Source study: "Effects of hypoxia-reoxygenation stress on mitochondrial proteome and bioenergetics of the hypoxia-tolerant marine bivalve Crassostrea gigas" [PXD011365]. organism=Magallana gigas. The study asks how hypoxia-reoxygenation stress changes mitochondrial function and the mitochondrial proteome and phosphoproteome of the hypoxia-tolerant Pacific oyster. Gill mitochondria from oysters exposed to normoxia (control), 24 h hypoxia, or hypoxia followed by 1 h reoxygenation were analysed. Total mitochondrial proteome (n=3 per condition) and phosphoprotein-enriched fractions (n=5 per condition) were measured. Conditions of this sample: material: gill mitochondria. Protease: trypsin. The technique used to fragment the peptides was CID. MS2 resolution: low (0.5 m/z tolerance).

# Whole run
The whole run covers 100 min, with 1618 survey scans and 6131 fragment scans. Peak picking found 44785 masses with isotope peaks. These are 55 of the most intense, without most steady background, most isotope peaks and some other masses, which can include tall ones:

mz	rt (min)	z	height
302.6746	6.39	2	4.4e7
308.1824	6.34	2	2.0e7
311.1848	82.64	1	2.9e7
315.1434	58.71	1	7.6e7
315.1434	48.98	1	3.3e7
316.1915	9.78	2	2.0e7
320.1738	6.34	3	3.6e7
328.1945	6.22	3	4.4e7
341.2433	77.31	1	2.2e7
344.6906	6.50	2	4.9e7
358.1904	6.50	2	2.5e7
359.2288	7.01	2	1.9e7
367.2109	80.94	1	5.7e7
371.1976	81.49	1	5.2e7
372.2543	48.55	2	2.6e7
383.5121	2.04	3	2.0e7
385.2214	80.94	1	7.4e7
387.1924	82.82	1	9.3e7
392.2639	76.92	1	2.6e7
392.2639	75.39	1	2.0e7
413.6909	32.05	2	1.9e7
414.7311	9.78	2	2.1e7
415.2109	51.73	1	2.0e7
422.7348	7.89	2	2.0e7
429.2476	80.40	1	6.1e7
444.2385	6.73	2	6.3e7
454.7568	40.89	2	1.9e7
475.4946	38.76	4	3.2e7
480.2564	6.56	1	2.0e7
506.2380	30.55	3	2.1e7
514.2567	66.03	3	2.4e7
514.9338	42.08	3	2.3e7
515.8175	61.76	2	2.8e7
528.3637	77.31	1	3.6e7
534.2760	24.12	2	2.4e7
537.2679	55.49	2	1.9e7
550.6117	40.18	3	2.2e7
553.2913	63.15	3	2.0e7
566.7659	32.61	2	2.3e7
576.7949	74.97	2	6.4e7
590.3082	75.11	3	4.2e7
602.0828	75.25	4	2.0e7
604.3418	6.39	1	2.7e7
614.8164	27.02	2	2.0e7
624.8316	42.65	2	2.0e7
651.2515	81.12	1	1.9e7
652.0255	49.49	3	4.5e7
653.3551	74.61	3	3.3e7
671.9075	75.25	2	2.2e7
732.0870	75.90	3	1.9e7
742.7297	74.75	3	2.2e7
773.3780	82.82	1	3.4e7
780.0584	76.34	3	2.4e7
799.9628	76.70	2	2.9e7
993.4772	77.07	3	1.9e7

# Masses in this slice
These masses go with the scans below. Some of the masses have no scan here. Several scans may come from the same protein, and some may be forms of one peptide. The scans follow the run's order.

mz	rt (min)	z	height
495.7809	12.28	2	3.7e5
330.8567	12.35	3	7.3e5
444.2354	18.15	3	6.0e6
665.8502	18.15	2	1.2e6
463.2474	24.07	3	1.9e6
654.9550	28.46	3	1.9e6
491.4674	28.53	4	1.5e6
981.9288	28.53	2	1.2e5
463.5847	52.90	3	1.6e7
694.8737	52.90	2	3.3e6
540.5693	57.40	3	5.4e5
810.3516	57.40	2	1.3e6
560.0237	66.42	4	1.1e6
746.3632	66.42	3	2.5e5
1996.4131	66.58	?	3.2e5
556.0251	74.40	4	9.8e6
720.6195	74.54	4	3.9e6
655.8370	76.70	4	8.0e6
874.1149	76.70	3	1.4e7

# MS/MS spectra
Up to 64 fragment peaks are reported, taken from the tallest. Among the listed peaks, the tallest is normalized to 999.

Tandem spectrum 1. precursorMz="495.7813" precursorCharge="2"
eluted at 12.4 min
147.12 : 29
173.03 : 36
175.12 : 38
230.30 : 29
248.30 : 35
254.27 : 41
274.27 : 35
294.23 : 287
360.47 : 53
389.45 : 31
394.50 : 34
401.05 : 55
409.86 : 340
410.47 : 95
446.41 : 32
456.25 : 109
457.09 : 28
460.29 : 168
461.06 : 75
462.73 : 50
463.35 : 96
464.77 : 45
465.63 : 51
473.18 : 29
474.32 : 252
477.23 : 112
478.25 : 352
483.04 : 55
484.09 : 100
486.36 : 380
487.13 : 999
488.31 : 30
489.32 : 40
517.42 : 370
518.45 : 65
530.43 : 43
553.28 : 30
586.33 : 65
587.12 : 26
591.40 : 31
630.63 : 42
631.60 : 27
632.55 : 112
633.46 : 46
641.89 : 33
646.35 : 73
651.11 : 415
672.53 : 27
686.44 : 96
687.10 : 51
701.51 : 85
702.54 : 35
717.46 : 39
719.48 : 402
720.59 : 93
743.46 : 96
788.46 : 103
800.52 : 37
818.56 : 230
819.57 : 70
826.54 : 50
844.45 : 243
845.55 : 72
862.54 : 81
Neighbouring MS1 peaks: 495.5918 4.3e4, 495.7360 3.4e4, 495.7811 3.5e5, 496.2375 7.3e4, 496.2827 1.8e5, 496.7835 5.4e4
Proposed peptides: {"ATVSDRLTK": "very strong, 99%"}
Peak identities: y1 147.12 | y2 248.30 | y4 517.42 | y5 632.55 | y6 719.48 | y7 818.56 | y7(2+) 409.86 | y8(2+) 460.29 | b5 474.32 | b7 743.46 | b8 844.45 | y2-H2O 230.30 | y6-H2O 701.51 | y7-H2O 800.52 | b3-H2O 254.27 | b5-H2O 456.25 | b8-H2O 826.54 | precursor-H2O(2+) 487.13 | b5-H2O 13C 457.09 | y4 13C 518.45 | y5 13C 633.46 | y6 13C 720.59 | y7 13C 819.57 | b8 13C 845.55

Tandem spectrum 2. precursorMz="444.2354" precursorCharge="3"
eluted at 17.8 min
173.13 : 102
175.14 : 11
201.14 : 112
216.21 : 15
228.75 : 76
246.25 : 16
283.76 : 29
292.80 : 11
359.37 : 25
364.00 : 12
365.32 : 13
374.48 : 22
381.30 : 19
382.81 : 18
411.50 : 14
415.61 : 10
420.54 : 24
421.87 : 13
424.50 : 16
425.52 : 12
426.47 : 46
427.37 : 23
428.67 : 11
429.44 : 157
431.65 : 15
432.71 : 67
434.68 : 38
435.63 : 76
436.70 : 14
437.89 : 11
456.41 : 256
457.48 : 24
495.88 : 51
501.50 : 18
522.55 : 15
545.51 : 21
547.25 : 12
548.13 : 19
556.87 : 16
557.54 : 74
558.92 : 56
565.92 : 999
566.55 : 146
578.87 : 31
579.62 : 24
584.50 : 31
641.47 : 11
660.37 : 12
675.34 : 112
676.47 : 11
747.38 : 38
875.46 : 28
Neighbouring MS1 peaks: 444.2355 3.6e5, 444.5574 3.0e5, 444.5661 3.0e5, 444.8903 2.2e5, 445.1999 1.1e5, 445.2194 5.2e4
Proposed peptides: {"SISKDSEQPLAR": "very strong, 99%"}
Peak identities: y3 359.37 | y4 456.41 | y4(2+) 228.75 | y5 584.50 | y10(2+) 565.92 | b2 201.14 | b7 747.38 | b7(2+) 374.48 | b8 875.46 | b11(2+) 578.87 | b8-H2O(2+) 429.44 | a2 173.13 | y4 13C 457.48

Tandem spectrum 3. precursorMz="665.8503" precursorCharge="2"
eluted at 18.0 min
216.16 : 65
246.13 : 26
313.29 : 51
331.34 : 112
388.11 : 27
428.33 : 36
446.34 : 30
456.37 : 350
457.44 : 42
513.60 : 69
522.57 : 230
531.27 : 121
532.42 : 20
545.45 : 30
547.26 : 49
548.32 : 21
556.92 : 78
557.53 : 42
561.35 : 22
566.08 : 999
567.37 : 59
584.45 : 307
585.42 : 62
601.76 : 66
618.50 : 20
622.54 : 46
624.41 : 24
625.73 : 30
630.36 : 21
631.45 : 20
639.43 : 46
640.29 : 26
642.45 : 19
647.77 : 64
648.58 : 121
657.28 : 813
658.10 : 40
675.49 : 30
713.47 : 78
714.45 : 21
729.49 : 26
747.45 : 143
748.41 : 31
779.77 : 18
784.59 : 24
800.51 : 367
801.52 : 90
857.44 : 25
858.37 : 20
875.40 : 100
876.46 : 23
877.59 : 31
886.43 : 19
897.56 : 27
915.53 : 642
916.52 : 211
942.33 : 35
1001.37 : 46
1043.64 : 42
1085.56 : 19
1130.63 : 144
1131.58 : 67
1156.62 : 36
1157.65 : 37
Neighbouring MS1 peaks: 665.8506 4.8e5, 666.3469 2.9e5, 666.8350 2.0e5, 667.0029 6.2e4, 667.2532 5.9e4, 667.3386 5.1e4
Same neutral mass as scan 2, in a different charge state and at about the same time. Recurring here: that scan's b7, b8, y4, y5 and y10(2+).
Proposed peptides: {"SISKDSEQPLAR": "very strong, 99%"}
Peak identities: y2 246.13 | y4 456.37 | y5 584.45 | y6 713.47 | y7 800.51 | y8 915.53 | y9 1043.64 | y9(2+) 522.57 | y10 1130.63 | y10(2+) 566.08 | y11(2+) 622.54 | b5 531.27 | b6 618.50 | b7 747.45 | b8 875.40 | b10 1085.56 | b11 1156.62 | y5-NH3 567.37 | y8-H2O 897.56 | b7-H2O 729.49 | b8-H2O 857.44 | precursor-H2O(2+) 657.28 | y4 13C 457.44 | b5 13C 532.42 | y5 13C 585.42 | y6 13C 714.45 | b7 13C 748.41 | y7 13C 801.52 | b8 13C 876.46 | y8 13C 916.52 | y10 13C 1131.58

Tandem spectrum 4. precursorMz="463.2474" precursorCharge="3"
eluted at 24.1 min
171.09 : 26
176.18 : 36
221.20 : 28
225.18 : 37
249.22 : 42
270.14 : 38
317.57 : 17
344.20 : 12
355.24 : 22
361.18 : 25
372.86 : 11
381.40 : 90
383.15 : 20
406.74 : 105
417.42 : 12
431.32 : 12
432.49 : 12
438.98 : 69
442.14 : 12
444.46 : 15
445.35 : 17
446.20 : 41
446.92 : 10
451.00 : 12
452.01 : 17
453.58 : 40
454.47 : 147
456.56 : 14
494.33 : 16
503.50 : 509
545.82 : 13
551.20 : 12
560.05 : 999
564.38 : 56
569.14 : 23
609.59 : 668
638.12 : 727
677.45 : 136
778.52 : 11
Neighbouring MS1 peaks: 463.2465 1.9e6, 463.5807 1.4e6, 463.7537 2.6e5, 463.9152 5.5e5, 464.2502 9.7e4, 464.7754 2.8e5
Proposed peptides: {"LGVIEDQSNRTR": "very strong, 99%"}
Peak identities: y6(2+) 381.40 | y7(2+) 438.98 | y8(2+) 503.50 | y9(2+) 560.05 | y10(2+) 609.59 | y10(3+) 406.74 | y11(2+) 638.12 | b2 171.09 | b3 270.14 | b4 383.15 | a4 355.24

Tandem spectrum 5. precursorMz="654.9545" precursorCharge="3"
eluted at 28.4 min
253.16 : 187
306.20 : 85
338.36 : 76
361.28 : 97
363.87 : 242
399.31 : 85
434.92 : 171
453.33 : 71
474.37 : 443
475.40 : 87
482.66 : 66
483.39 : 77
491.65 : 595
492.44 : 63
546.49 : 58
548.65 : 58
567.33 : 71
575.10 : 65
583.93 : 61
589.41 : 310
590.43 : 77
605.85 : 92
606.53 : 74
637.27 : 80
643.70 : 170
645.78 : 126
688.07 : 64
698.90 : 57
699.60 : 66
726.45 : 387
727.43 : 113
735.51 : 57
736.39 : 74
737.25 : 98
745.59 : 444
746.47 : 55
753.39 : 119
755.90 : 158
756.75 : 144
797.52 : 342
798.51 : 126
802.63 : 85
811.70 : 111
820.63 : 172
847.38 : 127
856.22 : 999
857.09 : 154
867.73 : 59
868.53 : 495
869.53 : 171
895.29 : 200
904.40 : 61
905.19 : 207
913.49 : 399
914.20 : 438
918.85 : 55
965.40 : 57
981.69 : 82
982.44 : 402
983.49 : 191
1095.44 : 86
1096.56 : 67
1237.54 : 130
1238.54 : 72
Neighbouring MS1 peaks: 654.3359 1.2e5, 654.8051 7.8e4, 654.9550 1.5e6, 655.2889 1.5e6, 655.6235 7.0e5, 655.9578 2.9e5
Proposed peptides: {"HDAENGENDIAAHDIGER": "very strong, 99%"}
Peak identities: y3 361.28 | y4 474.37 | y5 589.41 | y6 726.45 | y6(2+) 363.87 | y7 797.52 | y7(2+) 399.31 | y8 868.53 | y8(2+) 434.92 | y9 981.69 | y11(2+) 605.85 | y13(2+) 698.90 | y14(2+) 755.90 | y15(2+) 820.63 | y16(2+) 856.22 | y17(2+) 913.49 | b2 253.16 | b4 453.33 | b5 567.33 | b7 753.39 | b9 982.44 | b10 1095.44 | b11(2+) 583.93 | b12 1237.54 | b13(2+) 688.07 | b14(2+) 745.59 | b17(2+) 895.29 | b3-H2O 306.20 | b9-NH3 965.40 | y9(2+) or b9(2+) 491.65 | y4 13C 475.40 | y5 13C 590.43 | y6 13C 727.43 | y7 13C 798.51 | y8 13C 869.53 | b9 13C 983.49 | b12 13C 1238.54

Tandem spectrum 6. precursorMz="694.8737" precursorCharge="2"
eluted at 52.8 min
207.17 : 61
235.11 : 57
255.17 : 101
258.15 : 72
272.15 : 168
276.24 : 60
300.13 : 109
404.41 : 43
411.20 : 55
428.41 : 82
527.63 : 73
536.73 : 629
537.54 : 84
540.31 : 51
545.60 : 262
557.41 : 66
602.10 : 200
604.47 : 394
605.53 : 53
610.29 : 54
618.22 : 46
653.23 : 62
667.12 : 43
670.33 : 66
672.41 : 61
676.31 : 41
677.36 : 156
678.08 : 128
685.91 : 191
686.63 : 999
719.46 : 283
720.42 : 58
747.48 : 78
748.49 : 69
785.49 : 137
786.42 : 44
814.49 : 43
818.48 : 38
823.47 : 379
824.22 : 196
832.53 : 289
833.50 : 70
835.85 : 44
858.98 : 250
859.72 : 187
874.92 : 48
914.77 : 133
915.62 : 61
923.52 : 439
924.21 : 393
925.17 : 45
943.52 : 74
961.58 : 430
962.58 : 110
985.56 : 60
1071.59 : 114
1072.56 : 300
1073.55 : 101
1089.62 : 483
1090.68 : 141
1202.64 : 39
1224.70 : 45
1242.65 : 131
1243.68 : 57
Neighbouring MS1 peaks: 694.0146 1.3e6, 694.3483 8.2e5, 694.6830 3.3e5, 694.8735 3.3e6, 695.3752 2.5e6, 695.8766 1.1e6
Proposed peptides: {"WLQELDSLKEK": "very strong, 99%"}
Peak identities: y2 276.24 | y3 404.41 | y5 604.47 | y6 719.46 | y7 832.53 | y8 961.58 | y9 1089.62 | y9(2+) 545.60 | y10 1202.64 | y10(2+) 602.10 | b2 300.13 | b3 428.41 | b4 557.41 | b5 670.33 | b6 785.49 | b8 985.56 | b10 1242.65 | y2-H2O 258.15 | y7-H2O 814.49 | y8-H2O 943.52 | y9-H2O 1071.59 | y9-NH3 1072.56 | b3-NH3 411.20 | b4-NH3 540.31 | b10-H2O 1224.70 | a2 272.15 | precursor-H2O(2+) 685.91 | y5 13C 605.53 | y6 13C 720.42 | b6 13C 786.42 | y7 13C 833.50 | y8 13C 962.58 | y9-NH3 13C 1073.55 | y9 13C 1090.68 | b10 13C 1243.68

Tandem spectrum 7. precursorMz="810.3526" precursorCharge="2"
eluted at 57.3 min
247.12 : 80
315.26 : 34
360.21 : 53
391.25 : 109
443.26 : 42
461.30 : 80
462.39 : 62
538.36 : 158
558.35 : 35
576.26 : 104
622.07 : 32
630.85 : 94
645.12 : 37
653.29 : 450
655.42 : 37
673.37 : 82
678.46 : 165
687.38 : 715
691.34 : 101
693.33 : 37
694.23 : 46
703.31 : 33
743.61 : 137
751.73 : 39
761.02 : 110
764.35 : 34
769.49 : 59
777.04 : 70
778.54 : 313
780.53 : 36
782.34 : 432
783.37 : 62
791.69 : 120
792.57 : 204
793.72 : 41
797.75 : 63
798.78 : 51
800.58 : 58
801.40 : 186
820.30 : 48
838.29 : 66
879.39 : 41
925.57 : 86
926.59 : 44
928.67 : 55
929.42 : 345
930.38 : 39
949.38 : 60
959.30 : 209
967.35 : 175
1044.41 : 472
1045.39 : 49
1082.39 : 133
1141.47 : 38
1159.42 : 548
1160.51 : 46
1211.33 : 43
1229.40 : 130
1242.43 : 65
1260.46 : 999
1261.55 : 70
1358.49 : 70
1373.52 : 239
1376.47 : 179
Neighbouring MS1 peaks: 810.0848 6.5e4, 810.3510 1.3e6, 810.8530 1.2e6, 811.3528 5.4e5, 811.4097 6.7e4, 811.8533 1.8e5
Proposed peptides: {"VFITDDFEDM[Oxidation]M[Oxidation]PK": "very strong, 99%"}
Peak identities: y3 391.25 | y4 538.36 | y5 653.29 | y6 782.34 | y7 929.42 | y8 1044.41 | y9 1159.42 | y10 1260.46 | y10(2+) 630.85 | y11 1373.52 | y11(2+) 687.38 | y12(2+) 761.02 | b2 247.12 | b3 360.21 | b4 461.30 | b5 576.26 | b6 691.34 | b7 838.29 | b8 967.35 | b9 1082.39 | b10 1229.40 | b11 1376.47 | y6-H2O 764.35 | y9-H2O 1141.47 | y10-H2O 1242.43 | y11-H2O(2+) 678.46 | b4-H2O 443.26 | b5-H2O 558.35 | b6-H2O 673.37 | b7-H2O 820.30 | b8-H2O 949.38 | b11-H2O 1358.49 | precursor-H2O(2+) 801.40 | y6 13C 783.37 | y7 13C 930.38 | y8 13C 1045.39 | y9 13C 1160.51 | y10 13C 1261.55

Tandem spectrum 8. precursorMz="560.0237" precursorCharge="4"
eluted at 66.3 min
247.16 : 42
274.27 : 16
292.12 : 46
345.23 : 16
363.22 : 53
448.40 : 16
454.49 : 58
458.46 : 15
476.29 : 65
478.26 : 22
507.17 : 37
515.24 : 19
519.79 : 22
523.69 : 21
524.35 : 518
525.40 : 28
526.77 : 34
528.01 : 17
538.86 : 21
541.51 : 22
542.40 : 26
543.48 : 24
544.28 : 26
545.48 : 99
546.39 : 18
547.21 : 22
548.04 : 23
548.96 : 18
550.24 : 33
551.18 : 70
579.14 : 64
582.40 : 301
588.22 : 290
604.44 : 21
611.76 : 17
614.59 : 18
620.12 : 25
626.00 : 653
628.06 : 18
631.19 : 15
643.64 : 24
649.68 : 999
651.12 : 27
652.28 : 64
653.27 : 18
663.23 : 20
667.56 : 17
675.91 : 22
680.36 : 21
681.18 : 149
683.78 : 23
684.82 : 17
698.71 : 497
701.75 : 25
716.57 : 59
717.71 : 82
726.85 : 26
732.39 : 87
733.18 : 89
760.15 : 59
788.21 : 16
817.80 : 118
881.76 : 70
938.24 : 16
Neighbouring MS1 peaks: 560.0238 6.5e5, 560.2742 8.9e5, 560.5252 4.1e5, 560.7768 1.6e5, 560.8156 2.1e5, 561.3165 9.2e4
Proposed peptides: {"SGFALQDSAGFAERVEHM[Oxidation]LR": "very strong, 99%"}
Peak identities: y11(2+) 681.18 | y12(2+) 716.57 | y14(2+) 817.80 | y14(3+) 545.48 | y15(3+) 588.22 | y16(3+) 626.00 | y17(3+) 649.68 | y18(3+) 698.71 | y19(3+) 717.71 | b3 292.12 | b4 363.22 | b5 476.29 | b6 604.44

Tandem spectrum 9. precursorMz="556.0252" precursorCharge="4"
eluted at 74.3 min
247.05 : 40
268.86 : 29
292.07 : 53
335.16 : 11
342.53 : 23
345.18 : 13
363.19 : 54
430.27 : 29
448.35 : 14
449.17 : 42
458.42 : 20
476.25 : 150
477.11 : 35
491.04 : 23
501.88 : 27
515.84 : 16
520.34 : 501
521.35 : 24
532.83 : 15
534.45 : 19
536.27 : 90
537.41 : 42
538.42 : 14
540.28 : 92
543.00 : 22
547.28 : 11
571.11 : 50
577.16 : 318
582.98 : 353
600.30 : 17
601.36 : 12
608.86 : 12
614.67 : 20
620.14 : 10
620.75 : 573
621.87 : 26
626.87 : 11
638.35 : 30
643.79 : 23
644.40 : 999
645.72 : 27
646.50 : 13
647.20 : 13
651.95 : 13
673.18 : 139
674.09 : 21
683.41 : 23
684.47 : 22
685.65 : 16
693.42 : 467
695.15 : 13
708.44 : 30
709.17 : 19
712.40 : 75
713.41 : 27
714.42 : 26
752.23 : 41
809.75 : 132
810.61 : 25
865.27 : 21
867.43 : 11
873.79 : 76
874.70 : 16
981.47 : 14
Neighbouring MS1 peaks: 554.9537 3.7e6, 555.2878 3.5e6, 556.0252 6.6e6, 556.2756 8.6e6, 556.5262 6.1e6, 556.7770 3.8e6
Compared with scan 8, the neutral mass is about 15.99 Da lighter. The peaks in common include that scan's b3, b4 and b5. Shifted by that mass, divided by the ion's charge: that scan's y11(2+) to 673.18, y12(2+) to 708.44, y14(2+) to 809.75, y14(3+) to 540.28, y15(3+) to 582.98.
Proposed peptides: {"SGFALQDSAGFAERVEHMLR": "very strong, 99%"}
Peak identities: y10(2+) 644.40 | y11(2+) 673.18 | y12(2+) 708.44 | y14(2+) 809.75 | y14(3+) 540.28 | y15(3+) 582.98 | y16(3+) 620.75 | y18(3+) 693.42 | b3 292.07 | b4 363.19 | b5 476.25 | b12(2+) 577.16 | b5 13C 477.11

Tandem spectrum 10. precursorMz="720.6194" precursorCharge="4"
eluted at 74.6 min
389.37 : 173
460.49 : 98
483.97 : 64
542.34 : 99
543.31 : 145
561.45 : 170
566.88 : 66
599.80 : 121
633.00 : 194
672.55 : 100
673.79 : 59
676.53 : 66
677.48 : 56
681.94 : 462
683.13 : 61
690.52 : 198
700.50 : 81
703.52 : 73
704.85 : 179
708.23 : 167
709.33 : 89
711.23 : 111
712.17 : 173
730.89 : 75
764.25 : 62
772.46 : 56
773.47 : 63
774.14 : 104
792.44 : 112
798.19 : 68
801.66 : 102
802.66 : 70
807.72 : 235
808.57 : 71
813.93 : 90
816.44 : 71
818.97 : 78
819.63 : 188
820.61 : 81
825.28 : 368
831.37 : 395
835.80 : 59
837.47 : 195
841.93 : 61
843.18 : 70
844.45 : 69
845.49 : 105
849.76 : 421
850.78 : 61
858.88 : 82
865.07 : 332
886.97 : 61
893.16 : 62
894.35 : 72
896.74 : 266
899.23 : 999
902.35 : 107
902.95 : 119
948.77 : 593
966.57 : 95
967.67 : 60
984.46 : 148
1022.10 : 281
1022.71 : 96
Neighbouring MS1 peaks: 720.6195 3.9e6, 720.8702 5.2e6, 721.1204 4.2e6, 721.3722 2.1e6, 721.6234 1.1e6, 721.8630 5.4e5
Proposed peptides: {"SRVEANADDQIAKDLAVVM[Oxidation]FETATLR": "very strong, 99%"}
Peak identities: y3 389.37 | y4 460.49 | y5 561.45 | y6 690.52 | y7 837.47 | y8 984.46 | y9(2+) 542.34 | b15(2+) 813.93 | b16(2+) 849.76 | b17(2+) 899.23 | b18(2+) 948.77 | b18(3+) 633.00 | b19(2+) 1022.10 | b19(3+) 681.94 | b22(3+) 807.72 | b23(3+) 831.37 | b24(3+) 865.07 | y8-H2O 966.57 | y8-H2O 13C 967.67

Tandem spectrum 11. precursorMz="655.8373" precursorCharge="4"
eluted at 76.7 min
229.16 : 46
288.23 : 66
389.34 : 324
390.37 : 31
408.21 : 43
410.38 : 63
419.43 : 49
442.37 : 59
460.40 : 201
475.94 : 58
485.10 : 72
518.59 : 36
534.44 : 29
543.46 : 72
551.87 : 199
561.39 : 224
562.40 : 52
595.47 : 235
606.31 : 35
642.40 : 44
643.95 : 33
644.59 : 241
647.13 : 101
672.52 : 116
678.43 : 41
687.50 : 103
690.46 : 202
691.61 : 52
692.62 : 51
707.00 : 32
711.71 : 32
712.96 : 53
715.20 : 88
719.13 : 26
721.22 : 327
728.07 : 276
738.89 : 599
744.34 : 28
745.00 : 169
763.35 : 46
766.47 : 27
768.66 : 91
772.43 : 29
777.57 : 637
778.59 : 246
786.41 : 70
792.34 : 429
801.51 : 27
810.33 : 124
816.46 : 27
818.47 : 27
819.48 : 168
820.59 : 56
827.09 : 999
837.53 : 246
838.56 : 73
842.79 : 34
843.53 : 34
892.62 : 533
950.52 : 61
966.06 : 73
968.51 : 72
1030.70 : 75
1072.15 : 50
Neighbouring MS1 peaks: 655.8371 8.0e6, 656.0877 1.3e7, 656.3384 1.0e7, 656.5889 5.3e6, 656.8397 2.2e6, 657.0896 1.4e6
Compared with scan 10, this peptide measures about 259.13 Da lighter. Recurring here: scan 10's y3, y4, y5, y6 and y7. Shifted by that mass, divided by the ion's charge: scan 10's b19(2+) to 892.62 (b17(2+) here).
Proposed peptides: {"VEANADDQIAKDLAVVMFETATLR": "very strong, 99%"}
Peak identities: y2 288.23 | y3 389.34 | y4 460.40 | y5 561.39 | y6 690.46 | y7 837.53 | y8 968.51 | y9(2+) 534.44 | b2 229.16 | b8 843.53 | b14(2+) 728.07 | b15(2+) 777.57 | b16(2+) 827.09 | b17(2+) 892.62 | b18(2+) 966.06 | b19(2+) 1030.70 | y4-H2O 442.37 | y5-H2O 543.46 | y6-H2O 672.52 | y7-H2O 819.48 | y8-H2O 950.52 | b15-H2O(2+) or y21-H2O(3+) 768.66 | y3 13C 390.37 | y5 13C 562.40 | y6 13C 691.61 | y7-H2O 13C 820.59 | y7 13C 838.56

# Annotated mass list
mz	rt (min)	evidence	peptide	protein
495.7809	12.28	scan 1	ATVSDRLTK	Histidine kinase/HSP90-like ATPase domain-containing protein (A0A8W8LXQ1)
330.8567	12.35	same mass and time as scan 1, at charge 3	ATVSDRLTK	Histidine kinase/HSP90-like ATPase domain-containing protein (A0A8W8LXQ1)
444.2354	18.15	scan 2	SISKDSEQPLAR	Histidine kinase/HSP90-like ATPase domain-containing protein (A0A8W8LXQ1)
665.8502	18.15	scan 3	SISKDSEQPLAR	Histidine kinase/HSP90-like ATPase domain-containing protein (A0A8W8LXQ1)
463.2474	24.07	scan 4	LGVIEDQSNRTR	Histidine kinase/HSP90-like ATPase domain-containing protein (A0A8W8LXQ1)
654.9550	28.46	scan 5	HDAENGENDIAAHDIGER	Uncharacterized protein (A0A8W8M9W7)
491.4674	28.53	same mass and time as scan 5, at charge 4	HDAENGENDIAAHDIGER	Uncharacterized protein (A0A8W8M9W7)
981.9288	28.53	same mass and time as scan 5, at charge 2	HDAENGENDIAAHDIGER	Uncharacterized protein (A0A8W8M9W7)
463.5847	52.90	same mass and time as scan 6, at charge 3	WLQELDSLKEK	Histidine kinase/HSP90-like ATPase domain-containing protein (A0A8W8LXQ1)
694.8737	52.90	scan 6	WLQELDSLKEK	Histidine kinase/HSP90-like ATPase domain-containing protein (A0A8W8LXQ1)
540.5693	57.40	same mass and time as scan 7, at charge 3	VFITDDFEDM[Oxidation]M[Oxidation]PK	Histidine kinase/HSP90-like ATPase domain-containing protein (A0A8W8LXQ1)
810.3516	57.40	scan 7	VFITDDFEDM[Oxidation]M[Oxidation]PK	Histidine kinase/HSP90-like ATPase domain-containing protein (A0A8W8LXQ1)
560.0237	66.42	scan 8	SGFALQDSAGFAERVEHM[Oxidation]LR	Histidine kinase/HSP90-like ATPase domain-containing protein (A0A8W8LXQ1)
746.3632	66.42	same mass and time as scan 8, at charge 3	SGFALQDSAGFAERVEHM[Oxidation]LR	Histidine kinase/HSP90-like ATPase domain-containing protein (A0A8W8LXQ1)
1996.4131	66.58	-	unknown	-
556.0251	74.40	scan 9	SGFALQDSAGFAERVEHMLR	Histidine kinase/HSP90-like ATPase domain-containing protein (A0A8W8LXQ1)
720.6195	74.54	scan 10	SRVEANADDQIAKDLAVVM[Oxidation]FETATLR	Histidine kinase/HSP90-like ATPase domain-containing protein (A0A8W8LXQ1)
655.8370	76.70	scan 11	VEANADDQIAKDLAVVMFETATLR	Histidine kinase/HSP90-like ATPase domain-containing protein (A0A8W8LXQ1)
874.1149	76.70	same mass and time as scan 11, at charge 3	VEANADDQIAKDLAVVMFETATLR	Histidine kinase/HSP90-like ATPase domain-containing protein (A0A8W8LXQ1)

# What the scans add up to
- Scans 1, 2, 3, 4, 6, 7, 8, 9, 10 and 11: 8 peptides of Histidine kinase/HSP90-like ATPase domain-containing protein (A0A8W8LXQ1, Magallana gigas). These scans cover residues 365-376, 419-431, 496-507, 623-633, 637-645 and 702-747 of its 797 residues.